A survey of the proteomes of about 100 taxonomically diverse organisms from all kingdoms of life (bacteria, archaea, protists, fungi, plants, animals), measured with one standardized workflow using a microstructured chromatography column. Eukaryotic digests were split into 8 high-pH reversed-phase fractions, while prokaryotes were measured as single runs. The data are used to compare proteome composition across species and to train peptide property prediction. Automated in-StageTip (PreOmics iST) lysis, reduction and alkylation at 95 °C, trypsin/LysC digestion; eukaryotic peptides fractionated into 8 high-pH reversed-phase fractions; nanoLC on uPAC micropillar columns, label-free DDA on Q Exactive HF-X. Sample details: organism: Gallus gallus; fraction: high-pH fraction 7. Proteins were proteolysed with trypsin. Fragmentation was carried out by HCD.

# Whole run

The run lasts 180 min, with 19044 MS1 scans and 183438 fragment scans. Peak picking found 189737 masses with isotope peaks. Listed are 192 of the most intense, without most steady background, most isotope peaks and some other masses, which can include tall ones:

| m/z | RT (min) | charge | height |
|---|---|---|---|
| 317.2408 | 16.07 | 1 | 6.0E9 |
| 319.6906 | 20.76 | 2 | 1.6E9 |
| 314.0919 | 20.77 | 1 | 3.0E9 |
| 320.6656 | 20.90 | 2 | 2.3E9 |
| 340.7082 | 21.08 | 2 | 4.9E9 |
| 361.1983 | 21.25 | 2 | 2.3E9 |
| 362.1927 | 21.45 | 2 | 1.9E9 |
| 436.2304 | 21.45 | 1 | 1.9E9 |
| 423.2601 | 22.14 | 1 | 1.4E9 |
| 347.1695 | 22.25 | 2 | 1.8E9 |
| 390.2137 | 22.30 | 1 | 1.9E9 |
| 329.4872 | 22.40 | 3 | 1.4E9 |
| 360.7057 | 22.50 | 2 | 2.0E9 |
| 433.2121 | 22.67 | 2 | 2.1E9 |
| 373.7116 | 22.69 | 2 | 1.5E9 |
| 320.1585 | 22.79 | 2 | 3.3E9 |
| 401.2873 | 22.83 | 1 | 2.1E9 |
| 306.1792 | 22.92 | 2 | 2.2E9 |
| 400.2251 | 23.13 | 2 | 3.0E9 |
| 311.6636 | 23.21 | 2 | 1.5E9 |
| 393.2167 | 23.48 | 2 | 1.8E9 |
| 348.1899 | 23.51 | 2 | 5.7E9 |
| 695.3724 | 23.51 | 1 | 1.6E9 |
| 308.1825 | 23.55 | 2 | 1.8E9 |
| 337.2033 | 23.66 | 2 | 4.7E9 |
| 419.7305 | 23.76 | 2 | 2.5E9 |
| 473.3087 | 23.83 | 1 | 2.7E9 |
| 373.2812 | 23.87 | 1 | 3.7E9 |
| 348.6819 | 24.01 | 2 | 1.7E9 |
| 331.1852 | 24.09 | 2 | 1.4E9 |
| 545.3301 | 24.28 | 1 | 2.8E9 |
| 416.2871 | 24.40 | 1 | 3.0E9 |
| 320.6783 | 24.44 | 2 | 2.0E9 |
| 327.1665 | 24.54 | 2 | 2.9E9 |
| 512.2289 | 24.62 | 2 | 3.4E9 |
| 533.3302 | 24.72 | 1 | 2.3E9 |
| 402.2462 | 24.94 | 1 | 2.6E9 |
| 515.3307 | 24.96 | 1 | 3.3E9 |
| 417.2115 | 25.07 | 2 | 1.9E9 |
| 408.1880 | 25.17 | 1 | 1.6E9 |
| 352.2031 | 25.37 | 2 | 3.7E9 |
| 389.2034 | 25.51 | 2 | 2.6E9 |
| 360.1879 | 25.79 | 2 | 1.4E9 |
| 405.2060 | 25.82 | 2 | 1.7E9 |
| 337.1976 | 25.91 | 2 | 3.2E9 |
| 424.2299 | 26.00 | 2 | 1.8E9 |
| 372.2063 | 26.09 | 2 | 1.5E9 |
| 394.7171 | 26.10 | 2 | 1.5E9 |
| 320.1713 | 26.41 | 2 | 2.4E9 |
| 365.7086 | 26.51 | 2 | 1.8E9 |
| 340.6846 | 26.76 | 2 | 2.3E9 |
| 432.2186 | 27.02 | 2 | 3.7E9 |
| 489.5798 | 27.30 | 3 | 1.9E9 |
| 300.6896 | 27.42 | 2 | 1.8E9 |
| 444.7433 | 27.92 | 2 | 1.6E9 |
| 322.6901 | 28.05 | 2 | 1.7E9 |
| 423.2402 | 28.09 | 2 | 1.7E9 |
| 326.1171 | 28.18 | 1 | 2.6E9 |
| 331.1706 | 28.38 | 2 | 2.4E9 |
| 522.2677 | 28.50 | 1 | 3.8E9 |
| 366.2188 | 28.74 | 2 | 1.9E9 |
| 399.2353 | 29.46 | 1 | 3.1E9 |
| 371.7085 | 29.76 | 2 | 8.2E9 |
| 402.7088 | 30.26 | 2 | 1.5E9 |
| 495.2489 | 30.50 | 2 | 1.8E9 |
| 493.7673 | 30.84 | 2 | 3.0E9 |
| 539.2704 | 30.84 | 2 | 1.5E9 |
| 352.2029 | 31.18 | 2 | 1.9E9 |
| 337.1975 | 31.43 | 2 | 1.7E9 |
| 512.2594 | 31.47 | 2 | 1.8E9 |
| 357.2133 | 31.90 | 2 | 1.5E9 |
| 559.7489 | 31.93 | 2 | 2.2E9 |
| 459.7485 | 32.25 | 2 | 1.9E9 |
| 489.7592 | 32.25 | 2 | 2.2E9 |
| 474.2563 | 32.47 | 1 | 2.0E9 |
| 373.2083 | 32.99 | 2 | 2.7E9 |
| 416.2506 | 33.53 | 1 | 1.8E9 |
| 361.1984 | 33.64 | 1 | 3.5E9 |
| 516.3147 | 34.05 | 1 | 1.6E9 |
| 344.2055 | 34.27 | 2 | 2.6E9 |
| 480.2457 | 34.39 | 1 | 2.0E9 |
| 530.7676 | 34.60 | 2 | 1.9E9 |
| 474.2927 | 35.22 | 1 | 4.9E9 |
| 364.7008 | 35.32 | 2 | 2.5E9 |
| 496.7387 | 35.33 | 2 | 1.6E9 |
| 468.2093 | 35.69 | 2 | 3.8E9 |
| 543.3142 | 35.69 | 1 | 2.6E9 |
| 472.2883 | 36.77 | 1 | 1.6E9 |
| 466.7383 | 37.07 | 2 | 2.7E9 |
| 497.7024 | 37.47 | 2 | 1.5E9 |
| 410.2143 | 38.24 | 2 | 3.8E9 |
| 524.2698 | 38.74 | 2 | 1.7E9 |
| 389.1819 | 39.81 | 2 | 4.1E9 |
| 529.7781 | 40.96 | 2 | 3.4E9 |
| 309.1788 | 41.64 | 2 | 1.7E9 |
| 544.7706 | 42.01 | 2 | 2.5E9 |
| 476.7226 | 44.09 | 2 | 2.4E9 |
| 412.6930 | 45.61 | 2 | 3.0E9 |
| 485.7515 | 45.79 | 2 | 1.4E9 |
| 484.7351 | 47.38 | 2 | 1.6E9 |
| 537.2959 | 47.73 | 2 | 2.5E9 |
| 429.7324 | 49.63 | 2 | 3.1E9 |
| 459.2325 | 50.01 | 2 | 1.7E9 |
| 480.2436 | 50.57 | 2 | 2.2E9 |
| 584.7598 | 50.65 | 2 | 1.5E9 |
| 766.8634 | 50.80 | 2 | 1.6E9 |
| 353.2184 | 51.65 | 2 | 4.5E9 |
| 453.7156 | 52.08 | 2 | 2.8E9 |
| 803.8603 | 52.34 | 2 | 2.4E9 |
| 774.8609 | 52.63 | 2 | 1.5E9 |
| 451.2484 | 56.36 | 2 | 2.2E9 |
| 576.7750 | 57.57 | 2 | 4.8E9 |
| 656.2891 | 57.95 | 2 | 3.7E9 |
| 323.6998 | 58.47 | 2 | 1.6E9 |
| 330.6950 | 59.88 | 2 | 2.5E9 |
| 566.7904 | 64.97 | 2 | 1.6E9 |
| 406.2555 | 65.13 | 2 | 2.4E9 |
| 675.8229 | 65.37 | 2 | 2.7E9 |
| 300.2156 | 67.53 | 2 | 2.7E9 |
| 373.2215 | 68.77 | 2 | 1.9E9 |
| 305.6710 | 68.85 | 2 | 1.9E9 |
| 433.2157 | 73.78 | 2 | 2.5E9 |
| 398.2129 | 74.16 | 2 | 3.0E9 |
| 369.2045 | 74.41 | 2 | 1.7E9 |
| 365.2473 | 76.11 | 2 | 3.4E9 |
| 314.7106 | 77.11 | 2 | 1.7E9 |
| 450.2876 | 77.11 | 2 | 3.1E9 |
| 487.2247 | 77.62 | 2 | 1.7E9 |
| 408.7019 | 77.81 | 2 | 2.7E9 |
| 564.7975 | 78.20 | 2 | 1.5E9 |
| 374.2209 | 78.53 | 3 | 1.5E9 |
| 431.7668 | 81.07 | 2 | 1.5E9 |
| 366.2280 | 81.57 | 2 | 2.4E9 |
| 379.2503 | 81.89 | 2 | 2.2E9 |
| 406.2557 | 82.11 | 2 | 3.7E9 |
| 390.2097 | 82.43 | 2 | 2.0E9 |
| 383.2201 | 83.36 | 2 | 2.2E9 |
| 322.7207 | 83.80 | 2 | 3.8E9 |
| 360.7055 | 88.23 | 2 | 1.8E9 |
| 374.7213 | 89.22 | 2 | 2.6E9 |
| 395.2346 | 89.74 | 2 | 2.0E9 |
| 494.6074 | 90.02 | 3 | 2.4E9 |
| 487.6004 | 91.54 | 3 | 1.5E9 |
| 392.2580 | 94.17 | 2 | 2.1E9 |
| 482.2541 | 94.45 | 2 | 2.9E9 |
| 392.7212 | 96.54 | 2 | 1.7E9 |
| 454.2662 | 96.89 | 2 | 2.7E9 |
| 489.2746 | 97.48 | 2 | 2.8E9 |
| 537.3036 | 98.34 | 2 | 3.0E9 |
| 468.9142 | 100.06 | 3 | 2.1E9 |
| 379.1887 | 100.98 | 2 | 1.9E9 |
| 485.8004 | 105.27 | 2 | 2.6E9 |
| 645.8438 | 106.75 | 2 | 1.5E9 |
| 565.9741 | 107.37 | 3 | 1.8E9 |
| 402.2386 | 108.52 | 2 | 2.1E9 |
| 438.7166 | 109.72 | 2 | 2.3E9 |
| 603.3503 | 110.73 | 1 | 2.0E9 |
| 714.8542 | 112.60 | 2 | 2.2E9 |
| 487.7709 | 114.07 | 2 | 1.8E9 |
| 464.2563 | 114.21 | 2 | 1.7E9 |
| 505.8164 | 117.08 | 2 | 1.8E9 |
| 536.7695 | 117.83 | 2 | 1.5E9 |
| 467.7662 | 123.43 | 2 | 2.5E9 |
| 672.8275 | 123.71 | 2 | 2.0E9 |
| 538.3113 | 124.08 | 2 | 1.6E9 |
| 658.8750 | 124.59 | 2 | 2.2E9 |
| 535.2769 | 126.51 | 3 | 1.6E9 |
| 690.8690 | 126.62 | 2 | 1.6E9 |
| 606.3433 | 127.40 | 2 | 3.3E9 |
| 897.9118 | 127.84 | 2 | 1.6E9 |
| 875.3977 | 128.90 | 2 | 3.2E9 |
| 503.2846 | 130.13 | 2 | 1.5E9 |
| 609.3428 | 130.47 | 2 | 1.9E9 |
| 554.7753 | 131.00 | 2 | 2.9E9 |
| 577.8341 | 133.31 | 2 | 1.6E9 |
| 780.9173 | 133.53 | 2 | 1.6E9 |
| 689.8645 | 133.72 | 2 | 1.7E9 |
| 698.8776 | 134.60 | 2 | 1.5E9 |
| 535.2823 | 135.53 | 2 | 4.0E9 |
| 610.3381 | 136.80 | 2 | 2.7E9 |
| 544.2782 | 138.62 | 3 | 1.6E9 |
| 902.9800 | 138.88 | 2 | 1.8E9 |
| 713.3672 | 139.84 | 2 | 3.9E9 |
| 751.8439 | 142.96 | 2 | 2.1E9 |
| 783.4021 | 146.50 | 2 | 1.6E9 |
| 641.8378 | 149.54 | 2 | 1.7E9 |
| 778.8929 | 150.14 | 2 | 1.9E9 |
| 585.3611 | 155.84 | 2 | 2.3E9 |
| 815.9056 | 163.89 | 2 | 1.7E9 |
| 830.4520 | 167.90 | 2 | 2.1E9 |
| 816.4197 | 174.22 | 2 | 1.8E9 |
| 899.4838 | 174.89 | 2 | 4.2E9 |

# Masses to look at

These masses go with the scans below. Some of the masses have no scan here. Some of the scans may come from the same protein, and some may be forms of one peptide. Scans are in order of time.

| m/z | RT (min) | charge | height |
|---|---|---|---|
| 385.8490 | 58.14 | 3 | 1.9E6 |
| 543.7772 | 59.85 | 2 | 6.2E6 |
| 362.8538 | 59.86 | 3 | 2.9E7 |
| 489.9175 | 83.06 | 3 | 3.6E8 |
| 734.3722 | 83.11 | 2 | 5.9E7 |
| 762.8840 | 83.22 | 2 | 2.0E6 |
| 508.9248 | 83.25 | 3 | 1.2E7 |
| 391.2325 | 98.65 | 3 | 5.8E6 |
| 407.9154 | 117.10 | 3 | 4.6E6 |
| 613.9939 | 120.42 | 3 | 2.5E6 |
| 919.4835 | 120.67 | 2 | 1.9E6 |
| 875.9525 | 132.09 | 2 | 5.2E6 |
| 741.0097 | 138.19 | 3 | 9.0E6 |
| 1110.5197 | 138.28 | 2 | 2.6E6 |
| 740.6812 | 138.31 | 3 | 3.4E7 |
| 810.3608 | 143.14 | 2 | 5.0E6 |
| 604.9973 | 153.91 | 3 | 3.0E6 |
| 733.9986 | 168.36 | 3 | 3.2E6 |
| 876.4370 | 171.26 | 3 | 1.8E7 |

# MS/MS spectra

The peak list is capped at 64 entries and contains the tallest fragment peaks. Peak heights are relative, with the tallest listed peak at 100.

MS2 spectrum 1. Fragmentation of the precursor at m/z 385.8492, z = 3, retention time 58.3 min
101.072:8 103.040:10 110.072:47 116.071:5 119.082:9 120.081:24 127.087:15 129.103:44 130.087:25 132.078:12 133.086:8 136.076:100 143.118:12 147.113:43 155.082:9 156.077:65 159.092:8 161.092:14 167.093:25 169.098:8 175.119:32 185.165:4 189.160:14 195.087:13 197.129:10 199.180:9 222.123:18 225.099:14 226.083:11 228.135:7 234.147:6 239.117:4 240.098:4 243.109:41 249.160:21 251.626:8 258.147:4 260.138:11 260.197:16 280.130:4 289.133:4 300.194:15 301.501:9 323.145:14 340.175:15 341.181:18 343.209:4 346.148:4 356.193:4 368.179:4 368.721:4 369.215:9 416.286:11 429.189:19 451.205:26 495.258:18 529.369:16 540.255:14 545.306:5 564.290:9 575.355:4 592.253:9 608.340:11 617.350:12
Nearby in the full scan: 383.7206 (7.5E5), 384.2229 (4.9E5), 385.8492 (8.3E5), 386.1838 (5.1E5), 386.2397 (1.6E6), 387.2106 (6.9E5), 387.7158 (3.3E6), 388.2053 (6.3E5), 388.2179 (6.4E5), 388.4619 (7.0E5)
Peptide: GHQQLYWSH (confident, 99%)
Labelled peaks: 101.072: Q immonium, 110.072: H immonium, 136.076: Y immonium, 156.077: y(1), 159.092: W immonium, 167.093: a(2), 195.087: b(2), 225.099: y(2)-H2O, 243.109: y(2), 323.145: b(3), 429.189: y(3), 451.205: b(4), 564.290: b(5), 592.253: y(4)

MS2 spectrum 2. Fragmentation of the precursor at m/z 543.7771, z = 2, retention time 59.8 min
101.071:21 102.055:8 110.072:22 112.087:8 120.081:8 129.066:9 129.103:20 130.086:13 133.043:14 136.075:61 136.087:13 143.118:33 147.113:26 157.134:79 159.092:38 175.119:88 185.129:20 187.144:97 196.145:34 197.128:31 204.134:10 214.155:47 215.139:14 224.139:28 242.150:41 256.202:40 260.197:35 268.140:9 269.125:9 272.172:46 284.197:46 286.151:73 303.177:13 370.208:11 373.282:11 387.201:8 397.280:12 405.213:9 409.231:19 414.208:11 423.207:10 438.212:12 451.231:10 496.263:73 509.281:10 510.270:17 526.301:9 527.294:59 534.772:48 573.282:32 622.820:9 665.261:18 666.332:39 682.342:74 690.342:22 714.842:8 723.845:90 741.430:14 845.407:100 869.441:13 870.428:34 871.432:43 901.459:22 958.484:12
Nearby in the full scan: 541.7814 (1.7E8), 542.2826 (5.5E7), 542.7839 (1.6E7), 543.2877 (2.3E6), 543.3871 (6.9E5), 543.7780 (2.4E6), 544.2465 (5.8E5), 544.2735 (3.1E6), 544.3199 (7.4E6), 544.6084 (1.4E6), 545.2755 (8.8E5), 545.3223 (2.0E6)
Peptide: QLYWSHPR (confident, 99%)
Labelled peaks: 101.071: a(1), 110.072: H immonium, 112.087: R-NH3 immonium, 136.075: Y immonium, 159.092: W immonium, 175.119: y(1), 214.155: a(2), 224.139: b(2)-H2O, 242.150: b(2), 272.172: y(2), 387.201: b(3)-H2O, 405.213: b(3), 409.231: y(3), 423.207: y(6)(2+), 496.263: y(4), 534.772: prec-H2O(2+), 573.282: b(4)-H2O, 682.342: y(5), 845.407: y(6), 958.484: y(7)

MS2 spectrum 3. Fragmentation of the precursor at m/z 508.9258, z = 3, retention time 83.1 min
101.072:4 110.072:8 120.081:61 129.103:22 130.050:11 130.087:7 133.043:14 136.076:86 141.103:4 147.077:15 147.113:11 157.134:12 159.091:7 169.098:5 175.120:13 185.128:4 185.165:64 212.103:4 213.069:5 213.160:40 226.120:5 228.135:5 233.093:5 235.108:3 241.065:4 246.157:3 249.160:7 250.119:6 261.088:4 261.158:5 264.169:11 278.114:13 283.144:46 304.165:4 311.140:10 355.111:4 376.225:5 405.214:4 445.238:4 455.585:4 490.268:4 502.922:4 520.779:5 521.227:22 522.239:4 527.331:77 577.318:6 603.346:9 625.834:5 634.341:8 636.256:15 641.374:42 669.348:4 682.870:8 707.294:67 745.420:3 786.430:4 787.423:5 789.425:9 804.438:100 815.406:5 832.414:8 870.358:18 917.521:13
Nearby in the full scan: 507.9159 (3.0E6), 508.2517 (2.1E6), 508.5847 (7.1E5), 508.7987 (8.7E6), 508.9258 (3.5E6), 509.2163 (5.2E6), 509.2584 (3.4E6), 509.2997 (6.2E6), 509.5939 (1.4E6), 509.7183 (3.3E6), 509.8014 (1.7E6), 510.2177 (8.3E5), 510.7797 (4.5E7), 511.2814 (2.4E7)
Peptide: C[+57.0215]PNLTH[+57.0215]LNLSGNK (possible, 40%)
Labelled peaks: 110.072: H immonium, 129.103: y(1)-H2O, 130.087: y(1)-NH3, 133.043: a(1), 147.113: y(1), 261.158: y(2), 355.111: b(3)-NH3, 405.214: y(4), 455.585: y(12)(3+), 502.922: prec-H2O(3+), 520.779: y(9)(2+), 577.318: y(10)(2+), 625.834: y(11)-NH3(2+), 634.341: y(11)(2+), 682.870: y(12)(2+), 745.420: y(7)

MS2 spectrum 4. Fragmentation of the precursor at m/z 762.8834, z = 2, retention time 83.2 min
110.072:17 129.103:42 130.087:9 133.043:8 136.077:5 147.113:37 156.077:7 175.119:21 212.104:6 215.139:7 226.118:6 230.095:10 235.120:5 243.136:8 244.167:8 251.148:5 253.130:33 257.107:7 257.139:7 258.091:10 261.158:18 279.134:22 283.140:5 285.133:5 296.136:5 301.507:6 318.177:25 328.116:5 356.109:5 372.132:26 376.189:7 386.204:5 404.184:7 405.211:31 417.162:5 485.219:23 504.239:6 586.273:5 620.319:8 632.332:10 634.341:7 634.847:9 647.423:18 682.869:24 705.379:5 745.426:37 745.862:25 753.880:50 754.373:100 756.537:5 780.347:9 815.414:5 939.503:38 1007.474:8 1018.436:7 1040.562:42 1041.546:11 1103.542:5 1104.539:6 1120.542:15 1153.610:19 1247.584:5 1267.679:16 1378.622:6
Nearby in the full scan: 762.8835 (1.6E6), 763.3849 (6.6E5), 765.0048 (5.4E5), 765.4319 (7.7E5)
Peptide: C[+57.0215]PNLTH[+57.0215]LNLSGNK (probable, 90%)
Labelled peaks: 110.072: H immonium, 129.103: y(1)-H2O, 130.087: y(1)-NH3, 133.043: a(1), 147.113: y(1), 212.104: internal PN, 215.139: internal LT, 230.095: a(2), 258.091: b(2), 261.158: y(2), 296.136: internal TH[+57.0215], 318.177: y(3), 372.132: b(3), 405.211: y(4), 485.219: b(4), 504.239: b(8)(2+), 586.273: b(5), 620.319: internal PNLTH[+57.0215], 632.332: y(6), 634.341: y(11)(2+), 634.847: y(11)(2+) M+1, 682.869: y(12)(2+), 745.426: y(7), 753.880: prec-H2O(2+), 754.373: prec-NH3(2+), 780.347: b(6), 939.503: y(8), 1007.474: b(8), 1103.542: b(9)-NH3, 1104.539: b(9)-NH3 M+1, 1247.584: b(11)-NH3, 1267.679: y(11)

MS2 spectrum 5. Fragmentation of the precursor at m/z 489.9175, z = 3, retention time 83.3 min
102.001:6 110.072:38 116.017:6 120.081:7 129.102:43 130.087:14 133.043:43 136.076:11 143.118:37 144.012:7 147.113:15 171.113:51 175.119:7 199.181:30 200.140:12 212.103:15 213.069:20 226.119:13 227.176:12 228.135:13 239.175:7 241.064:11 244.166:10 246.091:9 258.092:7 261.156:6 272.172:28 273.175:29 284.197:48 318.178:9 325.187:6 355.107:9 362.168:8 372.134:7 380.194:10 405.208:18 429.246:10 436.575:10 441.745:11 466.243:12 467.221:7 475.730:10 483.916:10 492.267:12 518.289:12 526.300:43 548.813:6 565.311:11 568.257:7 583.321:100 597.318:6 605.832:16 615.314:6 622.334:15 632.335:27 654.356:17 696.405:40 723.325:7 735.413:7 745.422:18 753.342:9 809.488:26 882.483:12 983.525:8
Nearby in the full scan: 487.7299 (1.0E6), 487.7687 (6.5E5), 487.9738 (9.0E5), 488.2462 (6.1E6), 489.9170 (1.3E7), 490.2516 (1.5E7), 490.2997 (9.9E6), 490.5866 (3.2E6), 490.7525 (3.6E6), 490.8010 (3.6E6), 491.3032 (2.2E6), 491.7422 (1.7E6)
Against scan 4, this peptide measures about 57.02 Da lighter. Recurring here: scan 4's b(2), b(3), y(1), y(2), y(3), y(4), y(6) and y(7). Moved by the same mass, divided by the ion's charge: scan 4's b(6) to 723.325, b(8)(2+) to 475.730, y(8) to 882.483, y(11)(2+) to 605.832, y(12)(2+) to 654.356.
Peptide: C[+57.0215]PNLTHLNLSGNK (confident, 99%)
Labelled peaks: 110.072: H immonium, 129.102: y(1)-H2O, 130.087: y(1)-NH3, 133.043: a(1), 147.113: y(1), 258.092: b(2), 261.156: y(2), 318.178: y(3), 325.187: internal PNL, 355.107: b(3)-NH3, 362.168: b(6)(2+), 372.134: b(3), 405.208: y(4), 436.575: y(12)(3+), 441.745: y(8)(2+), 466.243: internal NLTH, 467.221: b(8)-NH3(2+), 475.730: b(8)(2+), 483.916: prec-H2O(3+), 492.267: y(9)(2+), 518.289: y(5), 548.813: y(10)(2+), 568.257: b(5)-H2O, 597.318: y(11)-NH3(2+), 605.832: y(11)(2+), 615.314: y(6)-NH3, 632.335: y(6), 654.356: y(12)(2+), 723.325: b(6), 745.422: y(7), 882.483: y(8), 983.525: y(9)
Looks chimeric with: AVLLGPPGAGK (2+, m/z 490.30): 171.113: b(2), 284.197: b(3), 429.246: y(5), 526.300: y(6), 583.321: y(7), 696.405: y(8), 809.488: y(9)

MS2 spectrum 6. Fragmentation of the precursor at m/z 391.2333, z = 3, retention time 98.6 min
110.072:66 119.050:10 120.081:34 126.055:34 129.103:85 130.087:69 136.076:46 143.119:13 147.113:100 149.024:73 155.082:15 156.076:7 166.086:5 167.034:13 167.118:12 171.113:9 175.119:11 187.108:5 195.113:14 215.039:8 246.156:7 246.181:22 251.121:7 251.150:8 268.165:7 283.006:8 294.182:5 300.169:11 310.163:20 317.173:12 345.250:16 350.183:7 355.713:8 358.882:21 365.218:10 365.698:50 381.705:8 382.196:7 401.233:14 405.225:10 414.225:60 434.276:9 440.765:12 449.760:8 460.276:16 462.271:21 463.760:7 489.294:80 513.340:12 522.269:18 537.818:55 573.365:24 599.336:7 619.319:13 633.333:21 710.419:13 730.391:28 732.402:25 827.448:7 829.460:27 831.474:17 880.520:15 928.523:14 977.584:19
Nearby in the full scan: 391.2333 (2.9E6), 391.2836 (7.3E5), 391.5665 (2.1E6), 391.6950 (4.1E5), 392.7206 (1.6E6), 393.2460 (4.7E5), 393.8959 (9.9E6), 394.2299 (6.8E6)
Peptide: PPPGLHLDVVK (confident, 99%)
Labelled peaks: 110.072: H immonium, 129.103: y(1)-H2O, 130.087: y(1)-NH3, 143.119: internal GL-CO, 147.113: y(1), 155.082: internal PG, 167.118: a(2), 171.113: internal GL, 195.113: b(2), 246.181: y(2), 251.150: internal LH, 268.165: internal PGL, 294.182: y(8)(3+), 300.169: b(6)(2+), 345.250: y(3), 355.713: y(6)(2+), 358.882: y(10)(3+), 365.218: internal PPGL, 405.225: b(8)-H2O(2+), 414.225: b(8)(2+), 434.276: a(5), 440.765: y(8)(2+), 460.276: y(4), 462.271: b(5), 463.760: b(9)(2+), 489.294: y(9)(2+), 537.818: y(10)(2+), 573.365: y(5), 599.336: b(6), 633.333: internal PGLHLD, 710.419: y(6), 827.448: b(8), 880.520: y(8), 977.584: y(9)

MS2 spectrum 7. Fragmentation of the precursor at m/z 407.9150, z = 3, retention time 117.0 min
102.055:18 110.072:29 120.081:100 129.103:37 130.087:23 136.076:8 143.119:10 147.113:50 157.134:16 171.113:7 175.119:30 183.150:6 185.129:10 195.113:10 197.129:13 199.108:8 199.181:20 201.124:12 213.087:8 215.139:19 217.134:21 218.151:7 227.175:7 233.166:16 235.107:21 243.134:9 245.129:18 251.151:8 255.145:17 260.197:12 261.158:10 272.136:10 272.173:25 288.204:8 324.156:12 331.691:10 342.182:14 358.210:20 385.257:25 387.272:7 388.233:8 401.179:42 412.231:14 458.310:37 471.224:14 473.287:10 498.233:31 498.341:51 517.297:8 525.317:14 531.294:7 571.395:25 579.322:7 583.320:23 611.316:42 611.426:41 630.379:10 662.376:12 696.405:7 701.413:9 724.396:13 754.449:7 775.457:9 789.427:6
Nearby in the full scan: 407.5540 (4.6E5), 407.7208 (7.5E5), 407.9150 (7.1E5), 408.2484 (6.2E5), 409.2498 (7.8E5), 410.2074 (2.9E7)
Peptide: RDEPILLLPR (confident, 99%)
Labelled peaks: 102.055: E immonium, 175.119: y(1), 255.145: y(2)-NH3, 272.136: b(2), 272.173: y(2), 385.257: y(3), 401.179: b(3), 498.233: b(4), 498.341: y(4), 583.320: a(5), 611.316: b(5), 611.426: y(5), 696.405: a(6), 724.396: b(6)

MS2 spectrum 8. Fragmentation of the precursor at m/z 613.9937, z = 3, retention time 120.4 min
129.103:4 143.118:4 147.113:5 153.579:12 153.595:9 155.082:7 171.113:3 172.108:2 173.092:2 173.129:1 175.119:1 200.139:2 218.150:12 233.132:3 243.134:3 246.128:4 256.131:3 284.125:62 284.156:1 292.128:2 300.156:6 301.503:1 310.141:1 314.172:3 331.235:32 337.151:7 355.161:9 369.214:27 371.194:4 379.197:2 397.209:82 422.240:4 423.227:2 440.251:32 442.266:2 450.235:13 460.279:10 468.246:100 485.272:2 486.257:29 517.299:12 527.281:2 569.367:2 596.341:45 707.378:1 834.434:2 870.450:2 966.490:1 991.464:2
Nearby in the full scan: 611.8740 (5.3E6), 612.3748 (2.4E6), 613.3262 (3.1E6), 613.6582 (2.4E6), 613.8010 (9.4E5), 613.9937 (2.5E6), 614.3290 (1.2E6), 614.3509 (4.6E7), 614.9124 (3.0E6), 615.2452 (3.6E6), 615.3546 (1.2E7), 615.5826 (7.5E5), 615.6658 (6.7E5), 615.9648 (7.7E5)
Peptide: VAPWWPRMQAVGELAK as its M+1 isotope (probable, 85%)
Labelled peaks: 129.103: y(1)-H2O, 143.118: a(2), 147.113: y(1), 171.113: b(2), 200.139: y(2)-H2O, 218.150: y(2), 331.235: y(3), 442.266: y(4)-H2O, 460.279: y(4), 517.299: y(5), 870.450: y(15)(2+)

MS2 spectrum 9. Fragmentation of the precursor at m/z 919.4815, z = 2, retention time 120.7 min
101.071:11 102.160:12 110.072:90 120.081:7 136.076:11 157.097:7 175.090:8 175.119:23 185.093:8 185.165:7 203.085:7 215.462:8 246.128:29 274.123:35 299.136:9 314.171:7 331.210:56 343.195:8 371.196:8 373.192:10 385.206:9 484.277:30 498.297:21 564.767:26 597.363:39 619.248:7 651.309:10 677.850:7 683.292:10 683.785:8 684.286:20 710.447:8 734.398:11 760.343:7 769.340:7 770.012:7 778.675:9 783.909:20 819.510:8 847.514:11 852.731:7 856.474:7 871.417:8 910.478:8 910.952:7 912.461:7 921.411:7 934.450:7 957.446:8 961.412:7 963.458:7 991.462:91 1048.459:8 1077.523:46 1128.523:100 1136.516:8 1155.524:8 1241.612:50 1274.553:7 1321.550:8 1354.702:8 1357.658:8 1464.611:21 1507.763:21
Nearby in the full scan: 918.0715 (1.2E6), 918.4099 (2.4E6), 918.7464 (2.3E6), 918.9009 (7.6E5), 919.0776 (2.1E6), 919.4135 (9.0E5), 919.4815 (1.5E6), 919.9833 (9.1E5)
Peptide: VAAELLLHGSC[+57.0215]AAVDVGR (probable, 90%)
Labelled peaks: 110.072: H immonium, 157.097: internal VG, 175.119: y(1), 314.171: internal AEL, 331.210: y(3), 371.196: b(4), 385.206: internal AAEL, 484.277: b(5), 564.767: y(11)(2+), 597.363: b(6), 677.850: y(13)(2+), 710.447: b(7), 734.398: y(14)(2+), 819.510: a(8), 847.514: b(8), 910.478: prec-H2O(2+), 934.450: y(9), 991.462: y(10), 1128.523: y(11), 1241.612: y(12), 1354.702: y(13), 1507.763: b(15)

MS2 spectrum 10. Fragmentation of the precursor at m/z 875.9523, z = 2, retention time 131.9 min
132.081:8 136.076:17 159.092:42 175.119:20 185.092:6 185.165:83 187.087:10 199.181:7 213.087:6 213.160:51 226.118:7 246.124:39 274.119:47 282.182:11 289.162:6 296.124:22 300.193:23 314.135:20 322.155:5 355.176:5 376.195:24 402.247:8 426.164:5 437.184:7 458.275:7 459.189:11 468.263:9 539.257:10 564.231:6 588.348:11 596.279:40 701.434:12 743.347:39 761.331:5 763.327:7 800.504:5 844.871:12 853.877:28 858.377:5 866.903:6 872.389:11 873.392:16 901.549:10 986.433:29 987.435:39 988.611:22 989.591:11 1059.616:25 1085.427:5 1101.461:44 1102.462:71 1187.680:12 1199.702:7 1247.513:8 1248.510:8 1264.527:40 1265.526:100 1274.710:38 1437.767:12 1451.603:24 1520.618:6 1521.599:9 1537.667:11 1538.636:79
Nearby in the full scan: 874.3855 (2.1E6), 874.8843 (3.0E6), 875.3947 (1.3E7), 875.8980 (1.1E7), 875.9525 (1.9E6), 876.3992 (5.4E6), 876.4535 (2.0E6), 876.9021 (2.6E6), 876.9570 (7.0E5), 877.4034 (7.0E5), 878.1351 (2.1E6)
Peptide: DPTYSQASTVLSVGGIR (confident, 99%)
Labelled peaks: 136.076: Y immonium, 175.119: y(1), 185.092: a(2), 213.087: b(2), 296.124: b(3)-H2O, 314.135: b(3), 402.247: y(4), 459.189: b(4)-H2O, 564.231: b(5), 588.348: y(6), 701.434: y(7), 763.327: b(7), 800.504: y(8), 901.549: y(9), 1059.616: y(11), 1187.680: y(12), 1274.710: y(13), 1437.767: y(14)
Looks chimeric with: LVSWYDNEFGYSNR (2+, m/z 875.40): 213.160: b(2), 289.162: y(2), 300.193: b(3), 376.195: y(3), 539.257: y(4), 596.279: y(5), 743.347: y(6), 872.389: y(7), 986.433: y(8), 1101.461: y(9), 1264.527: y(10)

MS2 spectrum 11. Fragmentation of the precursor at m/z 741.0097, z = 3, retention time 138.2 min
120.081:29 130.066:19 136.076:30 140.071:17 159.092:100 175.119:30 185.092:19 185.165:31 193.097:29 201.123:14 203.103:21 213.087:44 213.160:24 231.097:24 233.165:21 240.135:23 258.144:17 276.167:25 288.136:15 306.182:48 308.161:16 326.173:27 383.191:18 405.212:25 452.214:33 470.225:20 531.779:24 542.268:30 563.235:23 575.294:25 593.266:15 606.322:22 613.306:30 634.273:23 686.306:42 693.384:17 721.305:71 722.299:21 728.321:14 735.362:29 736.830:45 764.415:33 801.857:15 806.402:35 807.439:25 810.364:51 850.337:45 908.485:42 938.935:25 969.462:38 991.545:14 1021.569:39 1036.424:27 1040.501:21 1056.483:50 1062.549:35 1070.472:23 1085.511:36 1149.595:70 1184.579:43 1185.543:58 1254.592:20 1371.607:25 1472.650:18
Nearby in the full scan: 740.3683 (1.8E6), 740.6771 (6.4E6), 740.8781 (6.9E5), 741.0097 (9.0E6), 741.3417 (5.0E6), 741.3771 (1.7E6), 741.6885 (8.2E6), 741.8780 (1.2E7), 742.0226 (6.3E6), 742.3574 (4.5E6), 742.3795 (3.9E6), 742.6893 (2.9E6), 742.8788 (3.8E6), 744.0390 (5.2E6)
Peptide: ETLGSIFTWESNNQAHETR as its M+1 isotope (probable, 90%)
Labelled peaks: 120.081: F immonium, 159.092: W immonium, 175.119: y(1), 201.123: internal SI, 203.103: a(2), 213.087: b(2)-H2O, 231.097: b(2), 240.135: internal LGS-H2O, 258.144: internal LGS, 276.167: y(2), 288.136: internal TW, 326.173: b(3)-H2O, 383.191: b(4)-H2O, 405.212: y(3), 470.225: b(5)-H2O, 542.268: y(4), 593.266: y(10)(2+), 613.306: y(5), 686.306: y(11)(2+), 728.321: y(12)-NH3(2+), 736.830: y(12)(2+), 801.857: y(13)-NH3(2+), 810.364: y(13)(2+), 938.935: y(16)(2+), 1056.483: y(9), 1371.607: y(11), 1472.650: y(12)

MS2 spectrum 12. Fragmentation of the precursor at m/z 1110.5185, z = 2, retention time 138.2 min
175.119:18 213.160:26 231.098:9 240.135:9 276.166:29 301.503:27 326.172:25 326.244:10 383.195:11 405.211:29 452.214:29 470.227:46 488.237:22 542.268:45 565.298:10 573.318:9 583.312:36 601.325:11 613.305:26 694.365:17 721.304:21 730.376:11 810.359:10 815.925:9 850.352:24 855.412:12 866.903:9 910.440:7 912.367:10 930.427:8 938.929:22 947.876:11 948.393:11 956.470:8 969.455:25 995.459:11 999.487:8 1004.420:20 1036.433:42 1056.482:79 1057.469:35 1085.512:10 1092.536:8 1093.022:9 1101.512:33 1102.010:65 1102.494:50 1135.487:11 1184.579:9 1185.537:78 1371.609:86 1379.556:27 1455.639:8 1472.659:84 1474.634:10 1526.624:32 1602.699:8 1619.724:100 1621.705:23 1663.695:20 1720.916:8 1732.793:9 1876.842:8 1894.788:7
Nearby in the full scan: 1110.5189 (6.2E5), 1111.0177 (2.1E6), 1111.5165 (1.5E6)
Peptide: ETLGSIFTWESNNQAHETR (confident, 99%)
Labelled peaks: 175.119: y(1), 231.098: b(2), 276.166: y(2), 326.172: b(3)-H2O, 383.195: b(4)-H2O, 405.211: y(3), 470.227: b(5)-H2O, 488.237: b(5), 542.268: y(4), 583.312: b(6)-H2O, 601.325: b(6), 613.305: y(5), 730.376: b(7)-H2O, 810.359: y(13)(2+), 855.412: y(7), 866.903: y(14)(2+), 930.427: y(16)-NH3(2+), 938.929: y(16)(2+), 969.455: y(8), 995.459: y(17)(2+), 1056.482: y(9), 1101.512: prec-H2O(2+), 1102.010: prec-NH3(2+), 1185.537: y(10), 1371.609: y(11), 1455.639: y(12)-NH3, 1472.659: y(12), 1602.699: y(13)-NH3, 1619.724: y(13), 1732.793: y(14), 1876.842: y(16)

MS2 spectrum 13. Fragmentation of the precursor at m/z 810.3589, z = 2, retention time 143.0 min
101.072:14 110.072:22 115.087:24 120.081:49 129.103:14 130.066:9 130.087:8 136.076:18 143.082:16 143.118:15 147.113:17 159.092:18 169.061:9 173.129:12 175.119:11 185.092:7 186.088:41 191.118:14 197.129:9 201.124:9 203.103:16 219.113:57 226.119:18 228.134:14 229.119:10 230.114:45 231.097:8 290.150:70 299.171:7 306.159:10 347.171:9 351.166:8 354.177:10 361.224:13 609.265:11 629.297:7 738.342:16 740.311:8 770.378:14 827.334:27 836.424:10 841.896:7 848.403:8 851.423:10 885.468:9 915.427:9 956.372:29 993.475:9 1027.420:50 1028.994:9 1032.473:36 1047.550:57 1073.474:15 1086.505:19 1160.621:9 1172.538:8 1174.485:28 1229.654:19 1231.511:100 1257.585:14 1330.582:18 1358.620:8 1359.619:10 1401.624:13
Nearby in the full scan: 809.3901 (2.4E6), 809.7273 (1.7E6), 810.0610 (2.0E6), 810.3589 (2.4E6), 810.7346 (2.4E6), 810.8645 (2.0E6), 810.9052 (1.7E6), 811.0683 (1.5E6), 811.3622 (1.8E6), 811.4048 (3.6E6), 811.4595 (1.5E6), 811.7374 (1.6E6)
Peptide: FAAVGFAESMSSEMR (probable, 90%)
Labelled peaks: 115.087: internal AA-CO, 120.081: F immonium, 143.082: internal AA, 175.119: y(1), 191.118: a(2), 219.113: b(2), 228.134: internal AVG, 290.150: b(3), 299.171: internal AAVG, 306.159: y(2), 609.265: y(5), 740.311: y(6), 827.334: y(7), 956.372: y(8), 1027.420: y(9), 1174.485: y(10), 1231.511: y(11), 1330.582: y(12), 1401.624: y(13)

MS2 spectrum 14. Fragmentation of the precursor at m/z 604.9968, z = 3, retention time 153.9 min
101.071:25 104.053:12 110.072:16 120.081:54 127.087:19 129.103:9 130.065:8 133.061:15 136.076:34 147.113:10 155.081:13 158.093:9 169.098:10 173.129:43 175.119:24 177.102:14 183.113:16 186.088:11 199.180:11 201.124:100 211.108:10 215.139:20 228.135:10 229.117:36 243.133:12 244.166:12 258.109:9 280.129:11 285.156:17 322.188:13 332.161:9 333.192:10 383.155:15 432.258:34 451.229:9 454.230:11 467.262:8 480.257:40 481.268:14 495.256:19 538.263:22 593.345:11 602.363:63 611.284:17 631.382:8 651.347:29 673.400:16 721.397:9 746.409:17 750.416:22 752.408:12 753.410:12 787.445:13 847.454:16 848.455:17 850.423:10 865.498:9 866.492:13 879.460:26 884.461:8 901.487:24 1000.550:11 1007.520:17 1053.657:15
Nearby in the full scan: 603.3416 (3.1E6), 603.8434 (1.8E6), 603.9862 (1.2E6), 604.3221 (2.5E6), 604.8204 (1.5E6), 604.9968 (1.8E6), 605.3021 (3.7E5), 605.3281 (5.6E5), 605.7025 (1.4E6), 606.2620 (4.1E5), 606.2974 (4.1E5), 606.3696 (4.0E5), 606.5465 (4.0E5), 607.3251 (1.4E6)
Peptide: EVGDVSILVNNAGIVTGR (confident, 99%)
Labelled peaks: 158.093: y(1)-NH3, 175.119: y(1), 201.124: a(2), 211.108: b(2)-H2O, 229.117: b(2), 333.192: y(3), 383.155: b(4)-H2O, 432.258: y(4), 602.363: y(6), 673.400: y(7), 787.445: y(8), 884.461: y(9)-NH3, 901.487: y(9), 1000.550: y(10)
Looks chimeric with: SLQEVLSEFR (2+, m/z 604.32): 322.188: y(2), 451.229: y(3), 538.263: y(4), 651.347: y(5), 750.416: y(6), 879.460: y(7), 1007.520: y(8)

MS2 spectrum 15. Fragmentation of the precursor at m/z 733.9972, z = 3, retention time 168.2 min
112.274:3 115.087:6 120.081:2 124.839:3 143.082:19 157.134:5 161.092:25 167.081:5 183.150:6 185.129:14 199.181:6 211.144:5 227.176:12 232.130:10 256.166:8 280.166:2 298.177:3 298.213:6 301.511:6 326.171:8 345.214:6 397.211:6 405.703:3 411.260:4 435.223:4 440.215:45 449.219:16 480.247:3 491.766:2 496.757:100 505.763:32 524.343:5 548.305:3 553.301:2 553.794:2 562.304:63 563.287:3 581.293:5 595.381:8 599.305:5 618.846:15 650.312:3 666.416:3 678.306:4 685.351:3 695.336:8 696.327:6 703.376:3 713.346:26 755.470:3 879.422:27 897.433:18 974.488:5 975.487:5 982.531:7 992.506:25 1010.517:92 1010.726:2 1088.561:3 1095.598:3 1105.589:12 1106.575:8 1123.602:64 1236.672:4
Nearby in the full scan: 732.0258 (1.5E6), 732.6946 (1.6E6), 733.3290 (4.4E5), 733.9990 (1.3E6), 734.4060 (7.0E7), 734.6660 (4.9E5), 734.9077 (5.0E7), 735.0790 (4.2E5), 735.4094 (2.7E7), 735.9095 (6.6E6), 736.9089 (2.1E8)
Peptide: no confident match

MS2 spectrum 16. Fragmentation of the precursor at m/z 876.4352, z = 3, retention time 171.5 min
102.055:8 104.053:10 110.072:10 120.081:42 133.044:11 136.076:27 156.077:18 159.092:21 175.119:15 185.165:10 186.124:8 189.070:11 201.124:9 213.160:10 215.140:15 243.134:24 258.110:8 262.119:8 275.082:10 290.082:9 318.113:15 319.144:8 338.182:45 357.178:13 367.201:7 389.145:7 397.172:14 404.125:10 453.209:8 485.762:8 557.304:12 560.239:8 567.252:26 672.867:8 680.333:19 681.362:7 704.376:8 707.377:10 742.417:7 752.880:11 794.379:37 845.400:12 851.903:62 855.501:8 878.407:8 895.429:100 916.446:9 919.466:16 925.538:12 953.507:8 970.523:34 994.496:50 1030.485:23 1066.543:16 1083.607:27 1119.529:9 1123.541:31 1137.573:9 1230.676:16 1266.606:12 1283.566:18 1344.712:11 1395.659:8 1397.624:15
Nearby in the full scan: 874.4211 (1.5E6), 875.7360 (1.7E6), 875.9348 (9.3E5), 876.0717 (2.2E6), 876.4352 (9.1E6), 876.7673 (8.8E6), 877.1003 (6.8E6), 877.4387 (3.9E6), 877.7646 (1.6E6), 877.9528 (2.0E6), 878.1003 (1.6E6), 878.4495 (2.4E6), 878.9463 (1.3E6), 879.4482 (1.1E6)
Peptide: LENLK[+57.0215]SLDLFNC[+57.0215]EVTNLNDYR (possible, 40%)
Labelled peaks: 102.055: E immonium, 120.081: F immonium, 133.044: C(cam) immonium, 136.076: Y immonium, 175.119: y(1), 201.124: internal SL, 215.140: a(2), 243.134: b(2), 262.119: internal FN, 275.082: internal NC[+57.0215], 290.082: internal C[+57.0215]E, 338.182: y(2), 357.178: b(3), 404.125: internal NC[+57.0215]E, 453.209: y(3), 485.762: b(8)(2+), 567.252: y(4), 672.867: b(11)(2+), 680.333: y(5), 742.417: b(6), 752.880: b(12)(2+), 794.379: y(6), 855.501: b(7), 878.407: y(7)-NH3, 895.429: y(7), 953.507: b(8)-NH3, 970.523: b(8), 994.496: y(8), 1083.607: b(9), 1123.541: y(9), 1230.676: b(10), 1283.566: y(10), 1344.712: b(11), 1397.624: y(11)

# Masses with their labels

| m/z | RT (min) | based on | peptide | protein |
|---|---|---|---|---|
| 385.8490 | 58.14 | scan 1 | GHQQLYWSH | RPS29 |
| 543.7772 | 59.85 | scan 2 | QLYWSHPR | RPS29 |
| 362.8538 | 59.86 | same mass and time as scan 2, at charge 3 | QLYWSHPR | RPS29 |
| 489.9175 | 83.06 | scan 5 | C[+57.0215]PNLTHLNLSGNK | ANP32A |
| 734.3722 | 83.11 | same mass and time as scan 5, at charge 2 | C[+57.0215]PNLTHLNLSGNK | ANP32A |
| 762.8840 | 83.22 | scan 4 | C[+57.0215]PNLTH[+57.0215]LNLSGNK | ANP32A |
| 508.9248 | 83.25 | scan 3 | C[+57.0215]PNLTH[+57.0215]LNLSGNK (only a guess) | ANP32A, if the peptide is right |
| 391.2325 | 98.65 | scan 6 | PPPGLHLDVVK | PPP1R8 |
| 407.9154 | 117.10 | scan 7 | RDEPILLLPR | SDR16C5 |
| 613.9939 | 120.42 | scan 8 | VAPWWPRMQAVGELAK as its M+1 isotope | - |
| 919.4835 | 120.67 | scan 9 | VAAELLLHGSC[+57.0215]AAVDVGR | FOXRED1 |
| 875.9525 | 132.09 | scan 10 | DPTYSQASTVLSVGGIR | FOXRED1 |
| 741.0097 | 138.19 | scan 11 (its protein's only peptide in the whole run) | ETLGSIFTWESNNQAHETR as its M+1 isotope | G-protein coupled receptors family 1 profile domain-containing protein (A0A8V0ZYX6) (rests on one peptide) |
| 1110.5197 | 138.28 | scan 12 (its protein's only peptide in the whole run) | ETLGSIFTWESNNQAHETR | G-protein coupled receptors family 1 profile domain-containing protein (A0A8V0ZYX6) (rests on one peptide) |
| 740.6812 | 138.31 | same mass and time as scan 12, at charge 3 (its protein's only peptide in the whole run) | ETLGSIFTWESNNQAHETR | G-protein coupled receptors family 1 profile domain-containing protein (A0A8V0ZYX6) (rests on one peptide) |
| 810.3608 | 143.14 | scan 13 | FAAVGFAESMSSEMR | SDR16C5 |
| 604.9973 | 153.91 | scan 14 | EVGDVSILVNNAGIVTGR | SDR16C5 |
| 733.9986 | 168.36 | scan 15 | unlabelled | - |
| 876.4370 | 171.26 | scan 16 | LENLK[+57.0215]SLDLFNC[+57.0215]EVTNLNDYR (only a guess) | ANP32A, if the peptide is right |

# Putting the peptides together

- Scans 1 and 2: 2 peptides of Small ribosomal subunit protein uS14 (RPS29, P62273, Homo sapiens). These scans cover residues 2-12 of its 56 residues.
- Scans 7, 13 and 14: 3 peptides of Short chain dehydrogenase/reductase family 16C, member 5 (SDR16C5, A0A8V0XIB1). These scans cover residues 282-299, 362-376 and 427-436 of its 476 residues.
- Scans 9 and 10: 2 peptides of FAD-dependent oxidoreductase domain-containing protein 1 (FOXRED1, A0A8V0ZUV6). These scans cover residues 119-135 and 467-484 of its 502 residues.